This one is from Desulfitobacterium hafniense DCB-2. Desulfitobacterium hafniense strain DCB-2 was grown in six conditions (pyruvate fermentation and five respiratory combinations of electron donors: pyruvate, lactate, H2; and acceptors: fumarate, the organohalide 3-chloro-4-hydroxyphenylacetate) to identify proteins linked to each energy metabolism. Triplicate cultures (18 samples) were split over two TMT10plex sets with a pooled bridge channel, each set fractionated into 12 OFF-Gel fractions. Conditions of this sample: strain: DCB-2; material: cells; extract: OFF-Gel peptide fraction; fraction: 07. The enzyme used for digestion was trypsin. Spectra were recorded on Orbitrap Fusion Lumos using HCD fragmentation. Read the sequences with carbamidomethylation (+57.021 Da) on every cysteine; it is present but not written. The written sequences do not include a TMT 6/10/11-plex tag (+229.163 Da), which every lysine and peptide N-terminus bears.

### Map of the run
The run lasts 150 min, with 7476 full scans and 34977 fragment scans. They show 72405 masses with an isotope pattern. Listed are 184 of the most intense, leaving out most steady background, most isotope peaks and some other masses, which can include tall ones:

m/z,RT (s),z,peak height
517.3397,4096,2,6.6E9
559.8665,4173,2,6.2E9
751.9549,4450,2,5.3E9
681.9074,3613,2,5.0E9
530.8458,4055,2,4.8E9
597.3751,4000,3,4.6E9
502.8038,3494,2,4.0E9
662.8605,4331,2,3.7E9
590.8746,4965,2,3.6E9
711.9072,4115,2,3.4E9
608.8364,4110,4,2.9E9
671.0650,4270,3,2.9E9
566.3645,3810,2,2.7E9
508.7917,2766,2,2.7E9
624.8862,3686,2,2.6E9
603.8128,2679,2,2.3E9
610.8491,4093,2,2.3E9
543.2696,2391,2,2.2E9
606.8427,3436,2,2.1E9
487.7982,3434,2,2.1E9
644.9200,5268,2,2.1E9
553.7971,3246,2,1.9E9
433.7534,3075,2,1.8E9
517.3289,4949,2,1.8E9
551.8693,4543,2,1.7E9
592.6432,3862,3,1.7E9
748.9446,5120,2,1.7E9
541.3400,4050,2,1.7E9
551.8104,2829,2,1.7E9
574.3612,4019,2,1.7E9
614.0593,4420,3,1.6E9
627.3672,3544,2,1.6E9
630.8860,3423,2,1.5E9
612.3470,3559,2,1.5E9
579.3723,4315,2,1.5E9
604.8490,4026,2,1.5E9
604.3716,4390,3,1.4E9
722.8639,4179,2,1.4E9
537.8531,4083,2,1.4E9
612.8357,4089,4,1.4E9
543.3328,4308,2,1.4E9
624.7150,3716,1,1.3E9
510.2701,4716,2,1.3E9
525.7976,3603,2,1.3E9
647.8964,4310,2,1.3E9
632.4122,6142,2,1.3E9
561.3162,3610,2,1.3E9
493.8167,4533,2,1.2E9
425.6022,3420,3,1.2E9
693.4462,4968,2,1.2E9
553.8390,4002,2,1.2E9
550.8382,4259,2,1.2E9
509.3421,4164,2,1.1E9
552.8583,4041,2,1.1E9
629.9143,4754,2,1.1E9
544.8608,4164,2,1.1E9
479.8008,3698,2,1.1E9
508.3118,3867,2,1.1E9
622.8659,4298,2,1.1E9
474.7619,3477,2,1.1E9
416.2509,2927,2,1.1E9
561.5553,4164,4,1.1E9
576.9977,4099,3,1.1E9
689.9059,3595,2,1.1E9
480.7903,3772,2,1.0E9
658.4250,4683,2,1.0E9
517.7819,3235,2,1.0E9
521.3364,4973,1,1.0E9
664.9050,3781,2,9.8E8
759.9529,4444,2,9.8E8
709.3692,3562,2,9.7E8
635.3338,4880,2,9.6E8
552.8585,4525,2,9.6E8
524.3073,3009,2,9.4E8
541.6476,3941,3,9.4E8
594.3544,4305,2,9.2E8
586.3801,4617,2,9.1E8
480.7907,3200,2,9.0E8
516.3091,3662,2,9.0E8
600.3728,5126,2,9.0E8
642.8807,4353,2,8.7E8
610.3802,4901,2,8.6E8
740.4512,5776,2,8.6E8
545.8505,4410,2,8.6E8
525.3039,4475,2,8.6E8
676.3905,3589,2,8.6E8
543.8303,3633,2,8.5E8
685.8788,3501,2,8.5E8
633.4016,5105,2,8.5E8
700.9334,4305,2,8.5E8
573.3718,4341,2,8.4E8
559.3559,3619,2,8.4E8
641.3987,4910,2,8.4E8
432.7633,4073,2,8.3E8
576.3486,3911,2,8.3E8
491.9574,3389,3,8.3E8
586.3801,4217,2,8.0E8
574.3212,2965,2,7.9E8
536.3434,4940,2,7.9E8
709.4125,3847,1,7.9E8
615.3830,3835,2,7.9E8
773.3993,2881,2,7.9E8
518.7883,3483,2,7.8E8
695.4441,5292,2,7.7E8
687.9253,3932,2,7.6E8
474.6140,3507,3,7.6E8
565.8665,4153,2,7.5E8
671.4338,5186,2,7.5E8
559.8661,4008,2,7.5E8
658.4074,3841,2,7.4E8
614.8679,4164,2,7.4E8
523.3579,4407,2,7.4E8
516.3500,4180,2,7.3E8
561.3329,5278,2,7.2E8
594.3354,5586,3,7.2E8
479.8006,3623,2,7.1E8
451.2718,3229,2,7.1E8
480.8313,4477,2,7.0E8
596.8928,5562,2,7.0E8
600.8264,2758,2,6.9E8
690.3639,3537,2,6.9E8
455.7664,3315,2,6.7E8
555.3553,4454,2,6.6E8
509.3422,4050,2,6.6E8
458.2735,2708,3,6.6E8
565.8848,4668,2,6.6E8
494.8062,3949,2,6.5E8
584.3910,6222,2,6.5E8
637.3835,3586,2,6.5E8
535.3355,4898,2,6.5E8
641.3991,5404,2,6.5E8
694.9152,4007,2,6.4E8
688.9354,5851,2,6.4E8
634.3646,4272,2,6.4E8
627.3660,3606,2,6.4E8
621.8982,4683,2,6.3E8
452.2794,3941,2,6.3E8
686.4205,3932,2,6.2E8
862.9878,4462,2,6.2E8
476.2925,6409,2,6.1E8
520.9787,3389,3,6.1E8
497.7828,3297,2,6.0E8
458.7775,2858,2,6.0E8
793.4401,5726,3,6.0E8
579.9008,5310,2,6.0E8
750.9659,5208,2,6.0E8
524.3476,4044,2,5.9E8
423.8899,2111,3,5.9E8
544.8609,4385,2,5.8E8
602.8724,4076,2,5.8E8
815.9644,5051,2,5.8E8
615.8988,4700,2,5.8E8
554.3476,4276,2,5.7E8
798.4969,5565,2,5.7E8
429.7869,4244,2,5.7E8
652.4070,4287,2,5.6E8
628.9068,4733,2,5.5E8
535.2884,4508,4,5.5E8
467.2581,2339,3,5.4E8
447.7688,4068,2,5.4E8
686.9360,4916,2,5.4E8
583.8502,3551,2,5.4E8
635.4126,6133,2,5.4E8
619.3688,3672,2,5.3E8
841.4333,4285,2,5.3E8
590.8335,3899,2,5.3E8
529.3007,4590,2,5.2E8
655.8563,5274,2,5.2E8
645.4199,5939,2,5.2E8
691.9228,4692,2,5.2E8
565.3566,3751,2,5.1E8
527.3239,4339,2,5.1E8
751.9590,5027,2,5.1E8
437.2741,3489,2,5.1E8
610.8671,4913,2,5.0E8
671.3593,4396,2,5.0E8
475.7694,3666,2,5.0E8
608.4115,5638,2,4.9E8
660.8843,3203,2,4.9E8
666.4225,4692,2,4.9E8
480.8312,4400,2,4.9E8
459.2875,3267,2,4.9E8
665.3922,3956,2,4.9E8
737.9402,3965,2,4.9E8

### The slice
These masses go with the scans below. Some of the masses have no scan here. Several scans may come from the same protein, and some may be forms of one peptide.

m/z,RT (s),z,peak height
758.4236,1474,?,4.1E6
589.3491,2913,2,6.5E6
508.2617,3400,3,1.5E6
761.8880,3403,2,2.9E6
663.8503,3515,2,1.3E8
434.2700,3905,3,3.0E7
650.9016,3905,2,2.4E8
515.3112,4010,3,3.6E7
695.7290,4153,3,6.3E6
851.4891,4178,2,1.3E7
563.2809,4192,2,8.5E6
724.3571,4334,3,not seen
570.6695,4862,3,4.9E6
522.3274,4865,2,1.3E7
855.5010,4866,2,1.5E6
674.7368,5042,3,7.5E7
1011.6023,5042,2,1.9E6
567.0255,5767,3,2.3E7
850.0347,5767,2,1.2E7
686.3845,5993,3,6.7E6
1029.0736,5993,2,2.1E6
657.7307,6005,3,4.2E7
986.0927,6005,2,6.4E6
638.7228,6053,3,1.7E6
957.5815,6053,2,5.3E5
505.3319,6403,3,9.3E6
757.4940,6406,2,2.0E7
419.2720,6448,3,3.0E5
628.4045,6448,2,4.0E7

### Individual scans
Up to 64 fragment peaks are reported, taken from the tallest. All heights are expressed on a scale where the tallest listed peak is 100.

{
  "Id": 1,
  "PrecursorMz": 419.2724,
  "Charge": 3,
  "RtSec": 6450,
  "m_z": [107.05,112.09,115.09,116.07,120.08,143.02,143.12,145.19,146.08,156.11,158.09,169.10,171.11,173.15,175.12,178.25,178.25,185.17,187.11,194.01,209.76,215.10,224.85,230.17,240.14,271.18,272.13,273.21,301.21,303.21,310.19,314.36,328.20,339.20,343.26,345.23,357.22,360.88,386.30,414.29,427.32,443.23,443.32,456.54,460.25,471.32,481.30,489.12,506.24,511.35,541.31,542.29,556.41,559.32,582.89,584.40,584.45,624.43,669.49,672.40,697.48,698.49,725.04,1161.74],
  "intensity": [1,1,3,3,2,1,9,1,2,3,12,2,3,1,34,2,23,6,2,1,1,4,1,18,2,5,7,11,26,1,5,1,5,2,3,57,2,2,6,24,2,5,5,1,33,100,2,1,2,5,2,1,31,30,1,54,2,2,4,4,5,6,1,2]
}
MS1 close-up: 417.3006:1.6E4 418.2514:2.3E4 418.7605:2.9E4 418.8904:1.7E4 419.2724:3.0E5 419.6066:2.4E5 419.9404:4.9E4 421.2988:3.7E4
Interpretation: ALGLIVDGLR 99%
Source protein: Chemotaxis protein CheA (Dhaf_4155, B8FTS1)
Assigned peaks:
ion	m/z
immonium R-NH3	112.09
internal-LG-CO	143.12
y(1)-NH3	158.09
internal-LG	171.11
y(1)	175.12
internal-VD-CO	187.11
internal-VD	215.10
tag ion	230.17
y(2)-NH3	271.18
internal-VDG	272.13
a(1)	273.21
b(1)	301.21
y(3)-NH3	328.20
y(3)	345.23
a(2)	386.30
b(2)	414.29
y(4)-NH3	443.23
a(3)	443.32
y(4)	460.25
b(3)	471.32
y(5)-H2O	541.31
y(5)-NH3	542.29
a(4)	556.41
y(5)	559.32
b(4)	584.40
a(5)	669.49
y(6)	672.40
b(5)	697.48

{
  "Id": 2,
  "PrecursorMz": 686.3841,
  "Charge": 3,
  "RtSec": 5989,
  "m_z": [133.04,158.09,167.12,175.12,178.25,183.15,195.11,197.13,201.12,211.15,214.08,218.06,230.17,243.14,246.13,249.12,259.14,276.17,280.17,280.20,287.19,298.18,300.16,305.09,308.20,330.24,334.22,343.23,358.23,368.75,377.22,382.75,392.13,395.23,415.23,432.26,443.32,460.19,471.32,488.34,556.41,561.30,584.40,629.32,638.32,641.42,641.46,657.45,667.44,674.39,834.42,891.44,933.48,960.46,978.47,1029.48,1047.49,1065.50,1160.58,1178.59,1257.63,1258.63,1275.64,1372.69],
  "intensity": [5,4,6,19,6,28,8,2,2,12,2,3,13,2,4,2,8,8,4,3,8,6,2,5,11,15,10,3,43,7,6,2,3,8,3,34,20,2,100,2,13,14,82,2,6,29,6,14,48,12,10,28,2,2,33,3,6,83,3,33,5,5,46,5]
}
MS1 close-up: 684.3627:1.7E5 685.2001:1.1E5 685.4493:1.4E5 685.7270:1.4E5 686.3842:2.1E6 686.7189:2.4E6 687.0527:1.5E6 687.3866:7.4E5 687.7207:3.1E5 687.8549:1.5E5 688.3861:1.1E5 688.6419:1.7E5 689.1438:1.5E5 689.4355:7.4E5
Interpretation: GALLTPPLSSGCLEGVTR 99%
Source protein: Branched-chain-amino-acid aminotransferase (ilvE, B8FU94)
Assigned peaks:
ion	m/z
immonium C(cam)	133.04
y(1)-NH3	158.09
internal-PP-CO	167.12
y(1)	175.12
internal-PL-CO	183.15
internal-PP	195.11
internal-LS	201.12
internal-PL	211.15
internal-GC	218.06
tag ion	230.17
internal-LE	243.14
y(2)-NH3	259.14
y(2)	276.17
internal-PLS-H2O	280.17
b(1)	287.19
internal-PLS	298.18
internal-LEG	300.16
internal-SGC	305.09
internal-PPL	308.20
a(2)	330.24
b(2)	358.23
internal-SSGC	392.13
internal-PPLS	395.23
y(4)-NH3	415.23
y(4)	432.26
a(3)	443.32
internal-GCLE	460.19
b(3)	471.32
a(4)	556.41
y(5)	561.30
b(4)	584.40
y(12)-H2O^2	629.32
y(12)^2	638.32
b(5)-H2O	667.44
y(6)	674.39
y(7)	834.42
y(8)	891.44
y(9)-H2O	960.46
y(9)	978.47
y(10)-H2O	1047.49
y(10)	1065.50
y(11)-H2O	1160.58
y(11)	1178.59
y(12)-H2O	1257.63
y(12)-NH3	1258.63
y(12)	1275.64
y(13)	1372.69

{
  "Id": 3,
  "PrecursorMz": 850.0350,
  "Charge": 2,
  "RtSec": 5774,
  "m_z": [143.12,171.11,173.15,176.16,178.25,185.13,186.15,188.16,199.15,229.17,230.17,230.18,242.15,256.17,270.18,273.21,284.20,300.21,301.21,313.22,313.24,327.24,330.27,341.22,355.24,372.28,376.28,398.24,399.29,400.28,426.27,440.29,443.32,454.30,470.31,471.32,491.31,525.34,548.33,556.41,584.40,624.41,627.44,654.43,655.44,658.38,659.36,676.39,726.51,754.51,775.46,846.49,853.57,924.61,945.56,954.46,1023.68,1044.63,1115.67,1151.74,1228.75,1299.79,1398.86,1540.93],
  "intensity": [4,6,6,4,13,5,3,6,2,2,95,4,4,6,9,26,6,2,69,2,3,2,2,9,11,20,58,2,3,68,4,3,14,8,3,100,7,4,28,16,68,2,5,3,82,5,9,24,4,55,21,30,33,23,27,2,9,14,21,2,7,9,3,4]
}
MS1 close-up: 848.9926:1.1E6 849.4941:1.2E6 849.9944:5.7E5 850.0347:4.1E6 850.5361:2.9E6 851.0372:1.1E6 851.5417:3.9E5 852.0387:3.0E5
Interpretation: AVAIAVVAVQGDK 99%
Source protein: Uncharacterized protein (Dhaf_3720, B8FRH6)
Assigned peaks:
ion	m/z
internal-VA-CO	143.12
internal-VA	171.11
internal-AI	185.13
internal-VV	199.15
tag ion	230.17
internal-AIA	256.17
internal-AVV	270.18
a(1)	273.21
internal-VAI	284.20
b(1)	301.21
internal-AVVA	341.22
internal-VAIA	355.24
a(2)	372.28
y(1)	376.28
internal-VAVQ	398.24
b(2)	400.28
a(3)	443.32
b(3)	471.32
y(2)	491.31
y(3)	548.33
a(4)	556.41
b(4)	584.40
a(5)	627.44
b(5)	655.44
y(4)-H2O	658.38
y(4)-NH3	659.36
y(4)	676.39
a(6)	726.51
b(6)	754.51
y(5)	775.46
y(6)	846.49
b(7)	853.57
b(8)	924.61
y(7)	945.56
b(9)	1023.68
y(8)	1044.63
y(9)	1115.67
b(10)	1151.74
y(10)	1228.75
y(11)	1299.79
y(12)	1398.86

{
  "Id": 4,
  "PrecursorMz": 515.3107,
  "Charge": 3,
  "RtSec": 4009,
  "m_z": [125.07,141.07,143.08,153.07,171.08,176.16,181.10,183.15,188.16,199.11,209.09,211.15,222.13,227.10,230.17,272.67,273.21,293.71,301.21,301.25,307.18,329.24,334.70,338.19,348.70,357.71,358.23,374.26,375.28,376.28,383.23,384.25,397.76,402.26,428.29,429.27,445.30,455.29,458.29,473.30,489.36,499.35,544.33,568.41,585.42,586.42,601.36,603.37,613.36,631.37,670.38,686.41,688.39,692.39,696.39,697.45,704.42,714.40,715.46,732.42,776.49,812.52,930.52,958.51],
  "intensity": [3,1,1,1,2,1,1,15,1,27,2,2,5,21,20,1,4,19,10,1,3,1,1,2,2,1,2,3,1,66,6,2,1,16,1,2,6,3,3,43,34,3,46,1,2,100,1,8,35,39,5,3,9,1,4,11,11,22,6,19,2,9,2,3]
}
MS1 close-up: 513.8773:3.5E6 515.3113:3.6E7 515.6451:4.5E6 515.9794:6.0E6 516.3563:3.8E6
Interpretation: ATAASTPEPIK 99%
Source protein: Uncharacterized protein (Dhaf_3720, B8FRH6)
Assigned peaks:
ion	m/z
internal-AA	143.08
internal-TP-H2O	181.10
internal-PI-CO	183.15
internal-TP	199.11
internal-PE-H2O	209.09
internal-PI	211.15
internal-PE	227.10
tag ion	230.17
a(1)	273.21
y(3)^2	293.71
b(1)	301.21
y(4)^2	358.23
a(2)	374.26
y(1)	376.28
b(2)-H2O	384.25
y(5)-H2O^2	397.76
b(2)	402.26
a(3)	445.30
b(3)-H2O	455.29
b(3)	473.30
y(2)	489.36
b(4)	544.33
y(3)-H2O	568.41
y(3)	586.42
a(5)	603.37
b(5)-H2O	613.36
b(5)	631.37
y(4)-H2O	697.45
a(6)	704.42
b(6)-H2O	714.40
y(4)	715.46
b(6)	732.42
y(5)	812.52
a(8)	930.52
b(8)	958.51

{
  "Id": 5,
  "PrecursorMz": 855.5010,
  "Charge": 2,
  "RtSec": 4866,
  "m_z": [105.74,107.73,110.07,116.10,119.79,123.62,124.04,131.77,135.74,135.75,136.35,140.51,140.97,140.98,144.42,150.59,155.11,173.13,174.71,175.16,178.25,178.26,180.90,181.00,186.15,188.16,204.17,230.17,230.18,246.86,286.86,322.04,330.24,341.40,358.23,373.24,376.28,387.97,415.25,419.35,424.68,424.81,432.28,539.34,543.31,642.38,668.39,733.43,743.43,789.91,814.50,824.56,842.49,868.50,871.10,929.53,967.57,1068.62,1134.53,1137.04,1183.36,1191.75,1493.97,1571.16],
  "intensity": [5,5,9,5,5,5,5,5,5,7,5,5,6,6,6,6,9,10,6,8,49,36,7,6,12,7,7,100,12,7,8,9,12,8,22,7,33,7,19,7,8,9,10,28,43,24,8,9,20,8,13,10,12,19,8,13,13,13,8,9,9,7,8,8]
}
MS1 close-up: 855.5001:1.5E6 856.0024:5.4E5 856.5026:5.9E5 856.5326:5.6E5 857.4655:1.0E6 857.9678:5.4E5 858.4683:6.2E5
Interpretation: QGQVTVSLEYK 99%
Source protein: Transcriptional regulatory protein (Dhaf_1239, B8G181)
Assigned peaks:
ion	m/z
tag ion	230.17
a(1)	330.24
b(1)	358.23
y(1)	376.28
b(2)	415.25
y(2)	539.34
b(3)	543.31
b(4)	642.38
y(3)	668.39
b(5)	743.43
a(6)	814.50
b(6)	842.49
y(5)	868.50
b(7)	929.53
y(6)	967.57
y(7)	1068.62

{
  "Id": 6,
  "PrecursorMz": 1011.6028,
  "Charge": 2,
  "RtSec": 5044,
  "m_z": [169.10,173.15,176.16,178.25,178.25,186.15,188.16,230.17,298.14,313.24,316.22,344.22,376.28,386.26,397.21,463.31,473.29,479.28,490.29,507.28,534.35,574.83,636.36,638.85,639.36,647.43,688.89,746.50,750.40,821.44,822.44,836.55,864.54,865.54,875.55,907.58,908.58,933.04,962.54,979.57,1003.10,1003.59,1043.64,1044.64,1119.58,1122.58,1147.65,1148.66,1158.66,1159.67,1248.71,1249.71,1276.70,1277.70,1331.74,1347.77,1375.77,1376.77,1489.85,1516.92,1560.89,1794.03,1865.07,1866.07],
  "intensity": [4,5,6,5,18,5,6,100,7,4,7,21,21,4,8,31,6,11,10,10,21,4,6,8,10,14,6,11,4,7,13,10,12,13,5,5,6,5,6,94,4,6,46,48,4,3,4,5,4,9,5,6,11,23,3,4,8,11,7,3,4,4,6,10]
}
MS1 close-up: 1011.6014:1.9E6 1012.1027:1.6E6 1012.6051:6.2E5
Interpretation: NYKDPAQ[Deamidated]VLASK 99%
Source protein: Uncharacterized protein (Dhaf_3720, B8FRH6)
Assigned peaks:
ion	m/z
internal-PA	169.10
tag ion	230.17
internal-PAQ[Deamidated]	298.14
a(1)	316.22
b(1)	344.22
y(1)	376.28
internal-PAQ[Deamidated]V	397.21
y(2)	463.31
internal-KD	473.29
a(2)	479.28
b(2)	507.28
y(3)	534.35
internal-YKD	636.36
b(7)^2	638.85
b(7)^2 iso1	639.36
y(4)	647.43
y(5)	746.50
a(3)	836.55
b(3)	864.54
b(3) iso1	865.54
y(6)	875.55
b(4)-NH3	962.54
b(4)	979.57
parent-NH3^2	1003.10
parent-NH3^2 iso1	1003.59
y(8)	1043.64
y(8) iso1	1044.64
b(6)	1147.65
b(6) iso1	1148.66
y(9)	1158.66
a(7)	1248.71
a(7) iso1	1249.71
b(7)	1276.70
a(8)	1347.77
b(8)	1375.77
b(8) iso1	1376.77

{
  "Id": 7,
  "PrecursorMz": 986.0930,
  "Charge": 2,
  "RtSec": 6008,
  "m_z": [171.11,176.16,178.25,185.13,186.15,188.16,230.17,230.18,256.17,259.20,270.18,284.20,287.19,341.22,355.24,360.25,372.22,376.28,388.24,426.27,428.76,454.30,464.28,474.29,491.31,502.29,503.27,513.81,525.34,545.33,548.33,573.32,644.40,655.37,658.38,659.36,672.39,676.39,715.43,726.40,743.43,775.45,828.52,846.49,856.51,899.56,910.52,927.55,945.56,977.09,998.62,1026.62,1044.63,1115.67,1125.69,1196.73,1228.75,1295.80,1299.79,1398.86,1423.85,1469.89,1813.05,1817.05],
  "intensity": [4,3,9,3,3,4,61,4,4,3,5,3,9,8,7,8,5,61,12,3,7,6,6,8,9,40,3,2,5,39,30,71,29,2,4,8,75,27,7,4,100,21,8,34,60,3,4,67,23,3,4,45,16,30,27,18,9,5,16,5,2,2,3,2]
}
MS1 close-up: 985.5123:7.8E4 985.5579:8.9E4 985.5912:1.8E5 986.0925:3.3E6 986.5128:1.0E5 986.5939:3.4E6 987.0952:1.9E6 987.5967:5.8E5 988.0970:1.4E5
Against scan 3, the neutral mass is about 272.12 Da heavier. The peaks in common include that scan's y(5), y(6), y(7), y(8), y(9), y(10), y(11) and y(12). Moved by the same mass: that scan's b(1) to 573.32 (b(4) here), b(2) to 672.39 (b(5) here), b(3) to 743.43 (b(6) here), b(4) to 856.51 (b(7) here), b(5) to 927.55 (b(8) here).
Interpretation: GTNAVAIAVVAVQGDK 99%
Source protein: Uncharacterized protein (Dhaf_3720, B8FRH6)
Assigned peaks:
ion	m/z
internal-AV	171.11
internal-AI	185.13
tag ion	230.17
internal-AIA	256.17
a(1)	259.20
internal-AVV	270.18
internal-VAI	284.20
b(1)	287.19
internal-AVVA	341.22
internal-AVAI	355.24
a(2)	360.25
y(1)	376.28
b(2)	388.24
a(3)	474.29
y(2)	491.31
b(3)	502.29
y(8)-H2O^2	513.81
a(4)	545.33
y(3)	548.33
b(4)	573.32
a(5)	644.40
b(5)-NH3	655.37
y(4)-H2O	658.38
y(4)-NH3	659.36
b(5)	672.39
y(4)	676.39
a(6)	715.43
b(6)-NH3	726.40
b(6)	743.43
y(5)	775.45
a(7)	828.52
y(6)	846.49
b(7)	856.51
a(8)	899.56
b(8)-NH3	910.52
b(8)	927.55
y(7)	945.56
parent-H2O^2	977.09
a(9)	998.62
b(9)	1026.62
y(8)	1044.63
y(9)	1115.67
b(10)	1125.69
b(11)	1196.73
y(10)	1228.75
b(12)	1295.80
y(11)	1299.79
y(12)	1398.86
b(13)	1423.85
y(13)	1469.89

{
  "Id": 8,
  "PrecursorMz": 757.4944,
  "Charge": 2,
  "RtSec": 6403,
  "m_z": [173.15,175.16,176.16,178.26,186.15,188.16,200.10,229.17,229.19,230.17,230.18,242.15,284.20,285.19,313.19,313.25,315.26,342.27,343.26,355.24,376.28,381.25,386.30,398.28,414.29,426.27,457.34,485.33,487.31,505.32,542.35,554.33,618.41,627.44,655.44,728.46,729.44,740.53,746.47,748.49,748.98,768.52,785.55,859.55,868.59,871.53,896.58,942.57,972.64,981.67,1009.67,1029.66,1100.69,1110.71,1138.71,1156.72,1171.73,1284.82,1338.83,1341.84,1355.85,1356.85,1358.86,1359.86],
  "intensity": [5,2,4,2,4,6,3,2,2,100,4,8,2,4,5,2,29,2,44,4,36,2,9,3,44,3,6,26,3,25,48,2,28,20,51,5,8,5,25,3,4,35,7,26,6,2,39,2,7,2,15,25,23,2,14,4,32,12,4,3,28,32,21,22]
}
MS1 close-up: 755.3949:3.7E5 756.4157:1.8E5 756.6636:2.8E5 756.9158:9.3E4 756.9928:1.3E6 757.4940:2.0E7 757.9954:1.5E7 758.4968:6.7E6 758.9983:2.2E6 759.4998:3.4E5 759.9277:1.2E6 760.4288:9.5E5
Interpretation: LAAGLLQLEK 99%
Source protein: Chemotaxis protein CheA (Dhaf_4155, B8FTS1)
Assigned peaks:
ion	m/z
internal-AAG	200.10
tag ion	230.17
internal-LQ	242.15
internal-GLL	284.20
internal-AAGL	313.19
a(1)	315.26
b(1)	343.26
internal-LLQ	355.24
y(1)	376.28
a(2)	386.30
b(2)	414.29
a(3)	457.34
b(3)	485.33
y(2)-H2O	487.31
y(2)	505.32
b(4)	542.35
y(3)	618.41
a(5)	627.44
b(5)	655.44
y(4)-H2O	728.46
y(4)-NH3	729.44
a(6)	740.53
y(4)	746.47
parent-H2O^2	748.49
parent-NH3^2	748.98
b(6)	768.52
y(5)	859.55
a(7)	868.59
b(7)	896.58
y(6)	972.64
a(8)	981.67
b(8)	1009.67
y(7)	1029.66
y(8)	1100.69
a(9)	1110.71
b(9)	1138.71
y(9)	1171.73

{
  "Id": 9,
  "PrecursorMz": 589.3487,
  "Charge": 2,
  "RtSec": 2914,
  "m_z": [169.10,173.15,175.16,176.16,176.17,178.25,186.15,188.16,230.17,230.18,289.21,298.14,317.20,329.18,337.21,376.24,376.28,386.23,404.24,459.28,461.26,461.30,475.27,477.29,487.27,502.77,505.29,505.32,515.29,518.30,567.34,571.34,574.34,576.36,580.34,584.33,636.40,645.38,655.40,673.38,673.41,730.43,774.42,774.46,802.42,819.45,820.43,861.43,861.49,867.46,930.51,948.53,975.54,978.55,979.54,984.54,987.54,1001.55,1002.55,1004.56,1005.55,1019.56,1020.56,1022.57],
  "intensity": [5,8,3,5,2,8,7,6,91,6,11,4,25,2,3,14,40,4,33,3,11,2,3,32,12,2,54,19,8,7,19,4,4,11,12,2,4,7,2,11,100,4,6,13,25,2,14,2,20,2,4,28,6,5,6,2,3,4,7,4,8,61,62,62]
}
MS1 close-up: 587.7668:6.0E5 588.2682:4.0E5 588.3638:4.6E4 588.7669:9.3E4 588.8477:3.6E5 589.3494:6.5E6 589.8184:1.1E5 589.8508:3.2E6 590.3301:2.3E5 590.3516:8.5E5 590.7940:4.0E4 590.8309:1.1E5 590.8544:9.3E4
Interpretation: SSTPAEK 99%
Source protein: Uncharacterized protein (Dhaf_3720, B8FRH6)
Assigned peaks:
ion	m/z
internal-PA	169.10
tag ion	230.17
a(1)	289.21
internal-PAE	298.14
b(1)	317.20
y(4)^2	337.21
a(2)	376.24
y(1)	376.28
b(2)-H2O	386.23
b(2)	404.24
a(3)	477.29
b(3)-H2O	487.27
b(3)	505.29
y(2)	505.32
y(3)	576.36
parent-H2O^2	580.34
b(4)-H2O	584.33
a(5)	645.38
y(4)-H2O	655.40
b(5)	673.38
y(4)	673.41
a(6)	774.42
y(5)	774.46
b(6)	802.42
y(6)	861.49

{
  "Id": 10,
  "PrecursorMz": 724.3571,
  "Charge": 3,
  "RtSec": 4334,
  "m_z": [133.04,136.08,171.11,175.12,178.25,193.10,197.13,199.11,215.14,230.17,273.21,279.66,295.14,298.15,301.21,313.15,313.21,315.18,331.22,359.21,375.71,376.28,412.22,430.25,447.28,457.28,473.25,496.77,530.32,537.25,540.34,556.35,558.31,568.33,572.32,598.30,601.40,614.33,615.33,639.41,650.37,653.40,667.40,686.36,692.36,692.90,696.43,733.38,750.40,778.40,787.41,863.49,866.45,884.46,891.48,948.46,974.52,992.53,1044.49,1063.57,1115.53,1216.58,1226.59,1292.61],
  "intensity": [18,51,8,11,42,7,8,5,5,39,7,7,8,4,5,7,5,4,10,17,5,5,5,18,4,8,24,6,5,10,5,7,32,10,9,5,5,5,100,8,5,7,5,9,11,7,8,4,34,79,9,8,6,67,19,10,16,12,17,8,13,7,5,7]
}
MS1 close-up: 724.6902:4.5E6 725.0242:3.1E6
Interpretation: EAQGYLTACPTNVGTGM[Oxidation]R 99%
Source protein: Protein-arginine kinase (mcsB, B8G1T2)
Assigned peaks:
ion	m/z
immonium C(cam)	133.04
immonium Y	136.08
internal-PT-CO	171.11
y(1)	175.12
internal-LT-H2O	197.13
internal-PT	199.11
internal-LT	215.14
tag ion	230.17
internal-PTN-H2O	295.14
internal-PTN	313.15
y(3)-CH4SO	315.18
a(1)	331.22
b(1)	359.21
internal-PTNV	412.22
b(2)	430.25
y(5)-CH4SO	473.25
a(3)	530.32
y(5)	537.25
b(3)	558.31
y(6)-CH4SO	572.32
b(4)-NH3	598.30
b(4)	615.33
y(7)-CH4SO	686.36
a(5)	750.40
b(5)	778.40
y(8)-CH4SO	787.41
a(6)	863.49
y(9)-CH4SO	884.46
b(6)	891.48
y(9)	948.46
b(7)-H2O	974.52
b(7)	992.53
y(10)-CH4SO	1044.49
b(8)	1063.57
y(11)-CH4SO	1115.53
y(12)-CH4SO	1216.58

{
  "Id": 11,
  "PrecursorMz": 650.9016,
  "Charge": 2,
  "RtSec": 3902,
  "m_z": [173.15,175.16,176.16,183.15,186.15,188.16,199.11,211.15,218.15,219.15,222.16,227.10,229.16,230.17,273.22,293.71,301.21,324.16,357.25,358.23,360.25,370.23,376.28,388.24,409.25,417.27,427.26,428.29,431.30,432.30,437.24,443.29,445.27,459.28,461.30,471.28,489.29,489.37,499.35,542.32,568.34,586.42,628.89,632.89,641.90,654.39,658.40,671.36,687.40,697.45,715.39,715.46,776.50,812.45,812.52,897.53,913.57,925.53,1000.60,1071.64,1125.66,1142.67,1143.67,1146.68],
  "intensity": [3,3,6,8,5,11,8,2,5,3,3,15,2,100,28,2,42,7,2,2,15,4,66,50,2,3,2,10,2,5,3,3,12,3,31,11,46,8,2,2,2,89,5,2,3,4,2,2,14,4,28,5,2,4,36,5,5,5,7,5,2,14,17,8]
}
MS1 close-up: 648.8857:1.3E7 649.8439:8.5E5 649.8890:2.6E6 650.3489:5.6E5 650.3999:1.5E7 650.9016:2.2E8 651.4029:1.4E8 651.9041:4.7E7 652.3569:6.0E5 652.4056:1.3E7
Compared with scan 4, the neutral mass is about 243.12 Da lighter. Shared peaks include that scan's b(1), y(1), y(2), y(3), y(4), y(4)^2 and y(5). Moved by the same mass: scan 4's b(5) to 388.24 (b(2) here), b(6) to 489.29 (b(3) here), b(8) to 715.39 (b(5) here).
Interpretation: ASTPEPIK 99%
Source protein: Uncharacterized protein (Dhaf_3720, B8FRH6)
Assigned peaks:
ion	m/z
internal-PI-CO	183.15
internal-TP	199.11
internal-PI	211.15
internal-PE	227.10
tag ion	230.17
a(1)	273.22
b(1)	301.21
internal-PEP	324.16
y(4)^2	358.23
a(2)	360.25
b(2)-H2O	370.23
y(1)	376.28
b(2)	388.24
internal-PEPI	437.24
a(3)	461.30
b(3)-H2O	471.28
b(3)	489.29
y(2)	489.37
b(4)-H2O	568.34
y(3)	586.42
parent-H2O^2	641.90
a(5)	687.40
y(4)-H2O	697.45
b(5)	715.39
y(4)	715.46
b(6)	812.45
y(5)	812.52
a(7)	897.53
y(6)	913.57
b(7)	925.53
y(7)	1000.60

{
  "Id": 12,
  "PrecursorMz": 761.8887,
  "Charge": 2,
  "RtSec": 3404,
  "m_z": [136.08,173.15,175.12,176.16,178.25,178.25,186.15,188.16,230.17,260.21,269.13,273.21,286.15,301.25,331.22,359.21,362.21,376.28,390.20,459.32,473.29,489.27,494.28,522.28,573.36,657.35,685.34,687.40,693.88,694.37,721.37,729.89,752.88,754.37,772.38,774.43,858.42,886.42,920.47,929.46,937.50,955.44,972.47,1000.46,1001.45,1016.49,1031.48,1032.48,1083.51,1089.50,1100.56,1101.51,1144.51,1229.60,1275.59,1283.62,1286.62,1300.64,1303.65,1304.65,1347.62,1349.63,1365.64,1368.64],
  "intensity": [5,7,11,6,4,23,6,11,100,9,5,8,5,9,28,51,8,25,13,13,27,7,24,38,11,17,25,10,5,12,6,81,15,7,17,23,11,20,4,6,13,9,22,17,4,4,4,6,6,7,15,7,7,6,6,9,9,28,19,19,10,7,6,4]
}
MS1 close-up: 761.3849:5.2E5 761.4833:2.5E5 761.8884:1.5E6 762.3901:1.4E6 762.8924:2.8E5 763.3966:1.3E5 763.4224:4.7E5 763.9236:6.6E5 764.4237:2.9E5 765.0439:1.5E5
Interpretation: EYYSNNM[Oxidation]K 99%
Source protein: Uncharacterized protein (Dhaf_3720, B8FRH6)
Assigned peaks:
ion	m/z
immonium Y	136.08
tag ion	230.17
a(1)	331.22
b(1)	359.21
y(1)	376.28
y(2)-CH4SO	459.32
a(2)	494.28
b(2)	522.28
y(3)-CH4SO	573.36
a(3)	657.35
b(3)	685.34
y(4)-CH4SO	687.40
parent-CH4SO^2	729.89
parent-H2O^2	752.88
b(4)	772.38
y(5)-CH4SO	774.43
a(5)	858.42
b(5)	886.42
y(6)-CH4SO	937.50
a(6)	972.47
b(6)	1000.46
b(7)-CH4SO	1083.51
y(7)-CH4SO	1100.56

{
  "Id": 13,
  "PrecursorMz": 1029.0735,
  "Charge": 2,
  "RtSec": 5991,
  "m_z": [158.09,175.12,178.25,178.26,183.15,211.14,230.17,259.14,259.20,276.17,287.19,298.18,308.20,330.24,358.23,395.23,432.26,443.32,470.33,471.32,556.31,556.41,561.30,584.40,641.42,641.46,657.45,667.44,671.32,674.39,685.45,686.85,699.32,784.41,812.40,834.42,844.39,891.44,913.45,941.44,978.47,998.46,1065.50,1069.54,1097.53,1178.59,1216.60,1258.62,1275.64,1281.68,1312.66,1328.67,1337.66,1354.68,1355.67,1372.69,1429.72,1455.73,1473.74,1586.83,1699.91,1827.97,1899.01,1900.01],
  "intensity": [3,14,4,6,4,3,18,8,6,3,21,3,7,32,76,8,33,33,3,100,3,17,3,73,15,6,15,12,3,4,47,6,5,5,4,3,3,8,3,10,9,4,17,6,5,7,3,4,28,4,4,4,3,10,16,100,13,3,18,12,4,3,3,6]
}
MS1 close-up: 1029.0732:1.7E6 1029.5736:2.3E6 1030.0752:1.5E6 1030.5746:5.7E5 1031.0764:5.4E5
Same neutral mass as scan 2, at another charge and at about the same time. The peaks in common include scan 2's y(6), y(7), y(8), y(9), y(10), y(11), y(12) and y(13).
Interpretation: GALLTPPLSSGCLEGVTR 99%
Source protein: Branched-chain-amino-acid aminotransferase (ilvE, B8FU94)
Assigned peaks:
ion	m/z
y(1)-NH3	158.09
y(1)	175.12
internal-PL-CO	183.15
internal-PL	211.14
tag ion	230.17
y(2)-NH3	259.14
a(1)	259.20
y(2)	276.17
b(1)	287.19
internal-PLS	298.18
internal-PPL	308.20
a(2)	330.24
b(2)	358.23
internal-PPLS	395.23
y(4)	432.26
a(3)	443.32
b(3)	471.32
a(4)	556.41
y(5)	561.30
b(4)	584.40
a(5)	657.45
b(5)-H2O	667.44
y(6)	674.39
b(5)	685.45
y(13)^2	686.85
y(7)	834.42
y(8)	891.44
y(9)	978.47
y(10)	1065.50
y(11)	1178.59
y(12)-NH3	1258.62
y(12)	1275.64
y(13)-H2O	1354.68
y(13)-NH3	1355.67
y(13)	1372.69
y(14)-H2O	1455.73
y(14)	1473.74
y(15)	1586.83
y(16)	1699.91

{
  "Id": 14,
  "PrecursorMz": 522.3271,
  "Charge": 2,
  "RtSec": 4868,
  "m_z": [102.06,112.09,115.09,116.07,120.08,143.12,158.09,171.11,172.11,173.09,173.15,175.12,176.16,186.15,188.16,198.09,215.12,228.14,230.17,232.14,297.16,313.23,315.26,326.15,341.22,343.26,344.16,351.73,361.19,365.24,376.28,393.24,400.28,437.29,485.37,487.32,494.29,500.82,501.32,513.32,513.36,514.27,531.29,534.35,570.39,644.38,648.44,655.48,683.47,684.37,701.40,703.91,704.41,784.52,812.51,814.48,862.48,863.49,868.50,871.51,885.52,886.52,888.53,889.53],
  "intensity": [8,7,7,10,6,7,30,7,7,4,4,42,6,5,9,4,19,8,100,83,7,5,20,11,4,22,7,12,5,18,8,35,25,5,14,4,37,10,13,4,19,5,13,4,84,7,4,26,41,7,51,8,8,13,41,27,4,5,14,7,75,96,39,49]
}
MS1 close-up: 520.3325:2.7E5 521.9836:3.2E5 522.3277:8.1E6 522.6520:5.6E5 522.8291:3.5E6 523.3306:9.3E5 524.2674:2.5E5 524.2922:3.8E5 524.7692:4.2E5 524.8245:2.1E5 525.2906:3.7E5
Interpretation: LGLGLEGR 99%
Source protein: ABC transporter related (Dhaf_2830, B8FXD5)
Assigned peaks:
ion	m/z
immonium E	102.06
immonium R-NH3	112.09
internal-GL-CO	143.12
y(1)-NH3	158.09
internal-GL	171.11
y(1)	175.12
y(2)-NH3	215.12
internal-GLG	228.14
tag ion	230.17
y(2)	232.14
a(1)	315.26
internal-GLGL	341.22
b(1)	343.26
y(3)-NH3	344.16
y(3)	361.19
b(2)	400.28
a(3)	485.37
parent-H2O^2	513.32
b(3)	513.36
y(5)-NH3	514.27
y(5)	531.29
b(4)	570.39
y(6)	644.38
a(5)	655.48
b(5)	683.47
y(7)-NH3	684.37
y(7)	701.40
a(6)	784.52
b(6)	812.51

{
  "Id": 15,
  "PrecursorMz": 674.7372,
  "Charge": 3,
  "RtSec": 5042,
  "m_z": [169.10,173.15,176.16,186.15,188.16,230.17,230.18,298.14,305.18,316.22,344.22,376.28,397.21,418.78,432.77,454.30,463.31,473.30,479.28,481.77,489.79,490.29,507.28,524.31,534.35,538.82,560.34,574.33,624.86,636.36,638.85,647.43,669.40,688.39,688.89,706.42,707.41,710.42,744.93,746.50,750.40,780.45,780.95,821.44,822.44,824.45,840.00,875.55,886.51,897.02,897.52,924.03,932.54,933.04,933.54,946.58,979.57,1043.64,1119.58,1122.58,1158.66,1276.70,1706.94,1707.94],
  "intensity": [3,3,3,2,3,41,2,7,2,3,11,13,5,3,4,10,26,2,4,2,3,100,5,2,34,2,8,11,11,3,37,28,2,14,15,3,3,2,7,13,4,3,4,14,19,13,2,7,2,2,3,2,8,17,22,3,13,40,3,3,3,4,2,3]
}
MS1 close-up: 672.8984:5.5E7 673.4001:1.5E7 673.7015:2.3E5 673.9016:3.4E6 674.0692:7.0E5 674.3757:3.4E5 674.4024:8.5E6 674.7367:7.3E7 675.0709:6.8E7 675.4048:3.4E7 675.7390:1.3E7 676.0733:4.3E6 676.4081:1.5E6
Same neutral mass as scan 6, in a different charge state and at about the same time. The peaks in common include that scan's y(1), y(2), y(3), y(4), y(5), y(6), y(8) and y(9).
Interpretation: NYKDPAQ[Deamidated]VLASK 99%
Source protein: Uncharacterized protein (Dhaf_3720, B8FRH6)
Assigned peaks:
ion	m/z
internal-PA	169.10
tag ion	230.17
internal-PAQ[Deamidated]	298.14
a(1)	316.22
b(1)	344.22
y(1)	376.28
internal-PAQ[Deamidated]V	397.21
b(3)^2	432.77
y(2)	463.31
internal-KD	473.30
a(2)	479.28
b(4)-NH3^2	481.77
b(4)^2	490.29
b(2)	507.28
y(3)	534.35
b(5)^2	538.82
y(11)^3	560.34
b(6)^2	574.33
internal-YKD	636.36
b(7)^2	638.85
y(4)	647.43
b(8)^2	688.39
b(8)^2 iso1	688.89
b(9)^2	744.93
y(5)	746.50
b(10)^2	780.45
b(10)^2 iso1	780.95
y(11)^2	840.00
y(6)	875.55
y(7)	946.58
b(4)	979.57
y(8)	1043.64
y(9)	1158.66
b(7)	1276.70

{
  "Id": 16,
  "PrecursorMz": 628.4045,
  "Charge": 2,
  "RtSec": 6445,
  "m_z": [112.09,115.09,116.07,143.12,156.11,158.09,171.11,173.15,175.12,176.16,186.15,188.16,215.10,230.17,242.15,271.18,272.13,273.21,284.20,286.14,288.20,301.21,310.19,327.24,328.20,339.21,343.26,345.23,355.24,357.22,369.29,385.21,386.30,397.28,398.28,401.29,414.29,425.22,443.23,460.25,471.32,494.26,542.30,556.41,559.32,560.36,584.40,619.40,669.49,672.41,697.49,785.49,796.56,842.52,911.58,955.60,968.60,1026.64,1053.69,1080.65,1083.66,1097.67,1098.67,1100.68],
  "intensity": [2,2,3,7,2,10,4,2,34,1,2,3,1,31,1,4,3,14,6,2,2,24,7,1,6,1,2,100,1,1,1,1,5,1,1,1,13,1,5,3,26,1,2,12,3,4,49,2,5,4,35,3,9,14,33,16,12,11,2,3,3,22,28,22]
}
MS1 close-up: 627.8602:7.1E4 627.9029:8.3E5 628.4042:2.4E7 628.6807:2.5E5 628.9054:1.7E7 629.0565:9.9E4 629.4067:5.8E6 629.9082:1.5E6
The same neutral mass as scan 1, at another charge and at about the same time. Recurring here: scan 1's b(3), b(4), b(5), y(1), y(3), y(4), y(5) and y(6).
Interpretation: ALGLIVDGLR 99%
Source protein: Chemotaxis protein CheA (Dhaf_4155, B8FTS1)
Assigned peaks:
ion	m/z
immonium R-NH3	112.09
internal-LG-CO	143.12
y(1)-NH3	158.09
internal-LG	171.11
y(1)	175.12
internal-VD	215.10
tag ion	230.17
y(2)-NH3	271.18
internal-VDG	272.13
a(1)	273.21
internal-LGL	284.20
internal-DGL	286.14
y(2)	288.20
b(1)	301.21
y(3)-NH3	328.20
y(3)	345.23
internal-IVDG	385.21
a(2)	386.30
internal-LGLI	397.28
b(2)	414.29
y(4)-NH3	443.23
y(4)	460.25
b(3)	471.32
y(5)-NH3	542.30
a(4)	556.41
y(5)	559.32
b(4)	584.40
parent-H2O^2	619.40
a(5)	669.49
y(6)	672.41
b(5)	697.49
y(7)	785.49
b(6)	796.56
y(8)	842.52
b(7)	911.58
y(9)	955.60
b(8)	968.60

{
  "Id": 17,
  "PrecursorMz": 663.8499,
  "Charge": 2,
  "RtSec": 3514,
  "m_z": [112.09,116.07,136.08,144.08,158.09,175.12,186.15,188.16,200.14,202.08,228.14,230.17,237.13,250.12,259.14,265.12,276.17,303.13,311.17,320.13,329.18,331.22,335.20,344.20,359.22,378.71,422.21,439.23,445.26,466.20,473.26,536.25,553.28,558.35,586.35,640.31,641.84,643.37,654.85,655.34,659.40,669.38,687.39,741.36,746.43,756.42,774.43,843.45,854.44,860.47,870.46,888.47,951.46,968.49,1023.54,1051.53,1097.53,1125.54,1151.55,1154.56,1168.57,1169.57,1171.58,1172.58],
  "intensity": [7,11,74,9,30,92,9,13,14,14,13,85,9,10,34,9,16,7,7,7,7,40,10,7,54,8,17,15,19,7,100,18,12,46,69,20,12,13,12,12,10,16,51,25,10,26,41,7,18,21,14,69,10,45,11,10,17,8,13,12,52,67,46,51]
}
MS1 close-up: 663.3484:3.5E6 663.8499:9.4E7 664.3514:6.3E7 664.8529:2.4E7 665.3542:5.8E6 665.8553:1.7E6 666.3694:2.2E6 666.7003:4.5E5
Interpretation: ENLTSNYTR 99%
Source protein: Chemotaxis protein CheA (Dhaf_4155, B8FTS1)
Assigned peaks:
ion	m/z
immonium R-NH3	112.09
immonium Y	136.08
y(1)-NH3	158.09
y(1)	175.12
internal-NL-CO	200.14
internal-SN	202.08
internal-NL	228.14
tag ion	230.17
internal-YT-CO	237.13
y(2)-NH3	259.14
internal-YT	265.12
y(2)	276.17
internal-TSN	303.13
internal-NLT-H2O	311.17
internal-NLT	329.18
a(1)	331.22
b(1)	359.22
y(3)-NH3	422.21
y(3)	439.23
a(2)	445.26
internal-TSNY	466.20
b(2)	473.26
y(4)-NH3	536.25
y(4)	553.28
a(3)	558.35
b(3)	586.35
y(5)	640.31
parent-H2O^2	654.85
parent-NH3^2	655.34
a(4)	659.40
b(4)-H2O	669.38
b(4)	687.39
y(6)	741.36
a(5)	746.43
b(5)-H2O	756.42
b(5)	774.43
y(7)	854.44
a(6)	860.47
b(6)-H2O	870.46
b(6)	888.47
y(8)-NH3	951.46
y(8)	968.49
a(7)	1023.54
b(7)	1051.53

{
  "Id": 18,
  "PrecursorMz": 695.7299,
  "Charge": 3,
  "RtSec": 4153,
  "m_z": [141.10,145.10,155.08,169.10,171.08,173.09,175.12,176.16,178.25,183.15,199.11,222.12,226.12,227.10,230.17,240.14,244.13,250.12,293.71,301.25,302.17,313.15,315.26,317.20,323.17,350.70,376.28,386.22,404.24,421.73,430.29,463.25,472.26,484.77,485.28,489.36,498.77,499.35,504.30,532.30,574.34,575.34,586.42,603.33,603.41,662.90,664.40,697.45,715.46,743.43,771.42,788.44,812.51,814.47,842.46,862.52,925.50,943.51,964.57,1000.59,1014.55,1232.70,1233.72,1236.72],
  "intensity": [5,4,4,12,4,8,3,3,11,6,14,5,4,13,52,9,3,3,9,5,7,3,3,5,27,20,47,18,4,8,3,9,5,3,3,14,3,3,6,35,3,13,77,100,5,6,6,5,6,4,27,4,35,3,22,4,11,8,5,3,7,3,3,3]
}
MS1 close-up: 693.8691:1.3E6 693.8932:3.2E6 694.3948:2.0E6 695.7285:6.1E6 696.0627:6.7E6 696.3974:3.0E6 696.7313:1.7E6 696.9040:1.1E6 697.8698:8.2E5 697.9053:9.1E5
Compared with scan 4, this peptide measures about 541.26 Da heavier. Shared peaks include that scan's y(1), y(2), y(3), y(3)^2, y(4) and y(5). Moved by the same mass: scan 4's b(1) to 842.46 (b(7) here), b(2) to 943.51 (b(8) here), b(3) to 1014.55 (b(9) here).
Interpretation: SSQAPAATAASTPEPIK 99%
Source protein: Uncharacterized protein (Dhaf_3720, B8FRH6)
Assigned peaks:
ion	m/z
internal-AP-CO	141.10
internal-AT-CO	145.10
internal-AT-H2O	155.08
internal-AP	169.10
internal-AT	173.09
internal-TP	199.11
internal-AAT-H2O	226.12
internal-PE	227.10
tag ion	230.17
internal-APA	240.14
internal-AAT	244.13
y(3)^2	293.71
b(1)	317.20
y(1)	376.28
b(2)	404.24
y(2)	489.36
a(3)	504.30
b(3)	532.30
a(4)	575.34
y(3)	586.42
b(4)	603.33
y(4)-H2O	697.45
y(4)	715.46
a(6)	743.43
b(6)	771.42
y(5)	812.51
a(7)	814.47
b(7)	842.46
b(8)-H2O	925.50
b(8)	943.51
y(7)	1000.59
b(9)	1014.55

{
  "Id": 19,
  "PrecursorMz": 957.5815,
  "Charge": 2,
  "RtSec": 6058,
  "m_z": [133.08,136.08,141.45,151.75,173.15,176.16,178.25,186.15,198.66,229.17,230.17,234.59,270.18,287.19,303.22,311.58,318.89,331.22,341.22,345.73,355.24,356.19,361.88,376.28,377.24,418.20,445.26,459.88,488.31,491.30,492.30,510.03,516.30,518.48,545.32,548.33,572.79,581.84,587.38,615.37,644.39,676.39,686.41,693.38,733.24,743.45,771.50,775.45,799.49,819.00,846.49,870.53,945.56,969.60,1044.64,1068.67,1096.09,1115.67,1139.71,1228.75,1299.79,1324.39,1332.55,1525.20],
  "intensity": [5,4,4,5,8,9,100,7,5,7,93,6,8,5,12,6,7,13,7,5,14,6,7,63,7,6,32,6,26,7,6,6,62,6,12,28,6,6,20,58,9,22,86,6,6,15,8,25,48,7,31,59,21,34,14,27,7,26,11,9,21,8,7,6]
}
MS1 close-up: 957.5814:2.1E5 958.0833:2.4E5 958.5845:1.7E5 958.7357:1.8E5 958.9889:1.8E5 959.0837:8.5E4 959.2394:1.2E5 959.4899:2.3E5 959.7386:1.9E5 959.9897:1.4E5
Compared with scan 7, the neutral mass is about 57.02 Da lighter. Shared peaks include scan 7's y(4), y(5), y(6), y(7), y(8), y(9), y(10) and y(11). Moved by the same mass: scan 7's b(2) to 331.22 (b(1) here), b(3) to 445.26 (b(2) here), b(4) to 516.30 (b(3) here), b(5) to 615.37 (b(4) here), b(6) to 686.41 (b(5) here).
Interpretation: TNAVAIAVVAVQGDK 99%
Source protein: Uncharacterized protein (Dhaf_3720, B8FRH6)
Assigned peaks:
ion	m/z
tag ion	230.17
internal-AVV	270.18
a(1)	303.22
b(1)	331.22
internal-AVVA	341.22
internal-AVAI	355.24
internal-NAVA	356.19
y(1)	376.28
b(2)	445.26
a(3)	488.31
y(2)	491.30
b(3)	516.30
y(3)	548.33
a(4)	587.38
b(4)	615.37
y(4)	676.39
b(5)	686.41
a(6)	771.50
y(5)	775.45
b(6)	799.49
y(6)	846.49
b(7)	870.53
y(7)	945.56
b(8)	969.60
y(8)	1044.64
b(9)	1068.67
y(9)	1115.67
b(10)	1139.71
y(10)	1228.75
y(11)	1299.79

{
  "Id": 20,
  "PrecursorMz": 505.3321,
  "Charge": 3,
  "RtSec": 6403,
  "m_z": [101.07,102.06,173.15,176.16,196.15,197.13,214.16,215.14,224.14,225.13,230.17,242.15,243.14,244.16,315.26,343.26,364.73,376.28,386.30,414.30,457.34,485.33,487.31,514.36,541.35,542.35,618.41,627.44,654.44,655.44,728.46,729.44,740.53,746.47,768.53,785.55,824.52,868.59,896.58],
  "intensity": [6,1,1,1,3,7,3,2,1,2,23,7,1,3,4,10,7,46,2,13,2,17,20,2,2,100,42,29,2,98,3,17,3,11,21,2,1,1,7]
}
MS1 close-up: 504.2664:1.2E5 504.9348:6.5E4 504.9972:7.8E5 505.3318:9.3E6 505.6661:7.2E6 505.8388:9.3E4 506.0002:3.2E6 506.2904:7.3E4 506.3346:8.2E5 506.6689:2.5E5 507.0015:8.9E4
The same neutral mass as scan 8, in a different charge state and at about the same time. The peaks in common include that scan's b(3), b(4), b(5), b(6), b(7), y(1), y(3) and y(4).
Interpretation: LAAGLLQLEK 99%
Source protein: Chemotaxis protein CheA (Dhaf_4155, B8FTS1)
Assigned peaks:
ion	m/z
immonium Q	101.07
immonium E	102.06
internal-LQ-CO	214.16
internal-LE-CO	215.14
internal-LE-H2O	225.13
tag ion	230.17
internal-LQ	242.15
internal-LE	243.14
y(2)-H2O^2	244.16
a(1)	315.26
b(1)	343.26
y(4)-H2O^2	364.73
y(1)	376.28
a(2)	386.30
b(2)	414.30
a(3)	457.34
b(3)	485.33
y(2)-H2O	487.31
a(4)	514.36
b(4)	542.35
y(3)	618.41
a(5)	627.44
b(5)	655.44
y(4)-H2O	728.46
y(4)-NH3	729.44
a(6)	740.53
y(4)	746.47
b(6)	768.53
a(7)	868.59
b(7)	896.58

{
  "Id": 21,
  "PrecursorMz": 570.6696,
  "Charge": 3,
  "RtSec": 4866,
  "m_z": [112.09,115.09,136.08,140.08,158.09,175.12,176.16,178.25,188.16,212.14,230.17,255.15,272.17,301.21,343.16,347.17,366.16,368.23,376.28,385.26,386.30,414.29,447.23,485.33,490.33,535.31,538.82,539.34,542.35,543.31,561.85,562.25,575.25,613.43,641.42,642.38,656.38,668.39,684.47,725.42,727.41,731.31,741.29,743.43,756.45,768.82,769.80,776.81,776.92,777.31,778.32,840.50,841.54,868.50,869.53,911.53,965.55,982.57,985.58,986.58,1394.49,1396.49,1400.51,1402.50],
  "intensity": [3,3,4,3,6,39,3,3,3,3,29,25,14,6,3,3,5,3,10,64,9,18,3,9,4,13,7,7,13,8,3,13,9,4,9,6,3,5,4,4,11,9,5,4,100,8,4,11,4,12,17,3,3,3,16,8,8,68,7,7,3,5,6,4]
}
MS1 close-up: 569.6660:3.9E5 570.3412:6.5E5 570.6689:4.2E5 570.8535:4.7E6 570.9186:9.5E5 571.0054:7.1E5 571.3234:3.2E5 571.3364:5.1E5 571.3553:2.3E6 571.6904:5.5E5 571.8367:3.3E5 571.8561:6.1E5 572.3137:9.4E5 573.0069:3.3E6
The same neutral mass as scan 5, in a different charge state and at about the same time. Shared peaks include scan 5's b(3), b(4), b(5), y(1), y(2), y(3) and y(5).
Interpretation: QGQVTVSLEYK 90%
Source protein: Transcriptional regulatory protein (Dhaf_1239, B8G181)
Assigned peaks:
ion	m/z
immonium Y	136.08
tag ion	230.17
y(1)	376.28
y(2)	539.34
b(3)	543.31
b(4)	642.38
y(3)	668.39
b(5)-H2O	725.42
b(5)	743.43
y(5)	868.50

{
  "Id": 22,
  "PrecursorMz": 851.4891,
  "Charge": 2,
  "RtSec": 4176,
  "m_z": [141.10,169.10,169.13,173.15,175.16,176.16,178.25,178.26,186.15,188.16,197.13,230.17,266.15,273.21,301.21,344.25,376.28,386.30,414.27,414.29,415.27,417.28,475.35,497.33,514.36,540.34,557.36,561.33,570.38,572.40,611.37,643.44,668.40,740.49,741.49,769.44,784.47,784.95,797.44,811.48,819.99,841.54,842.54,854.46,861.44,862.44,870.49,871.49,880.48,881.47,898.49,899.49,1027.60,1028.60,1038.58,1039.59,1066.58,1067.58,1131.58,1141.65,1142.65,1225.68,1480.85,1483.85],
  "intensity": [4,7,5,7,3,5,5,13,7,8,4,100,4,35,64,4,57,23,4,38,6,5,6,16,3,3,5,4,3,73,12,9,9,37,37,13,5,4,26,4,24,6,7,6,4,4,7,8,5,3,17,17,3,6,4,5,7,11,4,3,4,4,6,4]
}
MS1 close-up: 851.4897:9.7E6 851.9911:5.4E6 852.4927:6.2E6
Interpretation: ALM[Oxidation]NGETPAPVK 50%; AIM[Oxidation]NGETPAPVK 50%
Mass alone cannot separate the I and L versions.
Source protein: Chemotaxis protein CheA (Dhaf_4155, B8FTS1)
Assigned peaks (first sequence):
ion	m/z
internal-PA-CO	141.10
internal-PA	169.10
internal-PV-CO	169.13
internal-PV	197.13
tag ion	230.17
internal-PAP	266.15
a(1)	273.21
b(1)	301.21
y(1)	376.28
a(2)	386.30
b(2)	414.29
y(2)	475.35
b(3)-CH4SO	497.33
b(3)	561.33
y(3)	572.40
b(4)-CH4SO	611.37
y(4)	643.44
b(5)-CH4SO	668.40
y(5)	740.49
b(6)-CH4SO	797.44
y(6)	841.54
b(6)	861.44
b(6) iso1	862.44
b(7)-CH4SO	898.49
b(7)-CH4SO iso1	899.49
y(8)	1027.60
b(9)-CH4SO	1066.58
y(9)	1141.65
y(9) iso1	1142.65

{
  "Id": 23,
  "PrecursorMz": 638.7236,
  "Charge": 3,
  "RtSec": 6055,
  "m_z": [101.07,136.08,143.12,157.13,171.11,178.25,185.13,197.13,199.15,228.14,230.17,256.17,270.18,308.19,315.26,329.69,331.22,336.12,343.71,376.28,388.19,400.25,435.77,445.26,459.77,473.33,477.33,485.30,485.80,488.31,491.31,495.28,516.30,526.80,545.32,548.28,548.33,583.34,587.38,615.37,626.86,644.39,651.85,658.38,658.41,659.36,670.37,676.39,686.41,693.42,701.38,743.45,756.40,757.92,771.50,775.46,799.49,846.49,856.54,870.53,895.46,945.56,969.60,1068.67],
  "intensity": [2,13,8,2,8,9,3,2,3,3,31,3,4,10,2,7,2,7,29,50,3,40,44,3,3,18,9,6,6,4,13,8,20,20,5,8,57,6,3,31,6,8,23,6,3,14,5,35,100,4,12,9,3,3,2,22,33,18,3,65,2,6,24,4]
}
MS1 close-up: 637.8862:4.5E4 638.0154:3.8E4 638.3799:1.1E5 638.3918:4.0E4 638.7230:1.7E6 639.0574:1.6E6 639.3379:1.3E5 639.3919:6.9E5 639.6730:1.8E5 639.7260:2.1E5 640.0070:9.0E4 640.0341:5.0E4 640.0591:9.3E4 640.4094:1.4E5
Same neutral mass as scan 19, at another charge and at about the same time. Shared peaks include scan 19's b(9), y(1), y(2), y(3), y(4), y(5), y(6) and y(7).
Interpretation: TNAVAIAVVAVQGDK 99%
Source protein: Uncharacterized protein (Dhaf_3720, B8FRH6)
Assigned peaks:
ion	m/z
immonium Q	101.07
internal-AV-CO	143.12
internal-AI-CO	157.13
internal-AV	171.11
internal-AI	185.13
internal-VV	199.15
internal-VQ	228.14
tag ion	230.17
internal-AIA	256.17
internal-AVV	270.18
y(4)-H2O^2	329.69
b(1)	331.22
y(1)	376.28
b(2)	445.26
a(3)	488.31
y(2)	491.31
b(3)	516.30
y(3)	548.33
a(4)	587.38
b(4)	615.37
y(4)-H2O	658.38
a(5)	658.41
y(4)-NH3	659.36
y(4)	676.39
b(5)	686.41
a(6)	771.50
y(5)	775.46
b(6)	799.49
y(6)	846.49
b(7)	870.53
y(7)	945.56
b(8)	969.60
b(9)	1068.67

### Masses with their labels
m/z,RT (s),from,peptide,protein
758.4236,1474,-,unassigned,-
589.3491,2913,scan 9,SSTPAEK,Uncharacterized protein (B8FRH6)
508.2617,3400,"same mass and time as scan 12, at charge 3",EYYSNNM[Oxidation]K,Uncharacterized protein (B8FRH6)
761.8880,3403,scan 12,EYYSNNM[Oxidation]K,Uncharacterized protein (B8FRH6)
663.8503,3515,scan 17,ENLTSNYTR,Chemotaxis protein CheA (B8FTS1)
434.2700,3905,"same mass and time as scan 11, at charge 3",ASTPEPIK,Uncharacterized protein (B8FRH6)
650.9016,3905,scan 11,ASTPEPIK,Uncharacterized protein (B8FRH6)
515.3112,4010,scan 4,ATAASTPEPIK,Uncharacterized protein (B8FRH6)
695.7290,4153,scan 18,SSQAPAATAASTPEPIK,Uncharacterized protein (B8FRH6)
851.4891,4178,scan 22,ALM[Oxidation]NGETPAPVK (I or L uncertain),Chemotaxis protein CheA (B8FTS1)
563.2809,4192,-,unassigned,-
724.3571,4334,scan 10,EAQGYLTACPTNVGTGM[Oxidation]R,mcsB
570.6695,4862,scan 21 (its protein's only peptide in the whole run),QGQVTVSLEYK,Transcriptional regulatory protein (B8G181) (rests on one peptide)
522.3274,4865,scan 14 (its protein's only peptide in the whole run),LGLGLEGR,ABC transporter related (B8FXD5) (rests on one peptide)
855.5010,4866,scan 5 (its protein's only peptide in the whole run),QGQVTVSLEYK,Transcriptional regulatory protein (B8G181) (rests on one peptide)
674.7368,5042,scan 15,NYKDPAQ[Deamidated]VLASK,Uncharacterized protein (B8FRH6)
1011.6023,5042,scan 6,NYKDPAQ[Deamidated]VLASK,Uncharacterized protein (B8FRH6)
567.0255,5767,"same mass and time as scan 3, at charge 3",AVAIAVVAVQGDK,Uncharacterized protein (B8FRH6)
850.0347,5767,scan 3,AVAIAVVAVQGDK,Uncharacterized protein (B8FRH6)
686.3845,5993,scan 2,GALLTPPLSSGCLEGVTR,ilvE
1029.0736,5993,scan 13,GALLTPPLSSGCLEGVTR,ilvE
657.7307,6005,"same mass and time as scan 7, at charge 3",GTNAVAIAVVAVQGDK,Uncharacterized protein (B8FRH6)
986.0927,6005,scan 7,GTNAVAIAVVAVQGDK,Uncharacterized protein (B8FRH6)
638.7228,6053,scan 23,TNAVAIAVVAVQGDK,Uncharacterized protein (B8FRH6)
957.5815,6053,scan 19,TNAVAIAVVAVQGDK,Uncharacterized protein (B8FRH6)
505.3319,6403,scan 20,LAAGLLQLEK,Chemotaxis protein CheA (B8FTS1)
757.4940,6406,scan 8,LAAGLLQLEK,Chemotaxis protein CheA (B8FTS1)
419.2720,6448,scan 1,ALGLIVDGLR,Chemotaxis protein CheA (B8FTS1)
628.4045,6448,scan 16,ALGLIVDGLR,Chemotaxis protein CheA (B8FTS1)

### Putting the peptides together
- Scans 1, 8, 16, 17, 20 and 22: 4 peptides of Chemotaxis protein CheA (Dhaf_4155, B8FTS1). These scans cover residues 31-40, 132-143, 152-160 and 670-679 of its 729 residues.
- Scans 3, 4, 6, 7, 9, 11, 12, 15, 18, 19 and 23: 9 peptides of Uncharacterized protein (Dhaf_3720, B8FRH6). These scans cover residues 21-37, 47-62, 92-103, 108-115 and 148-154 of its 183 residues.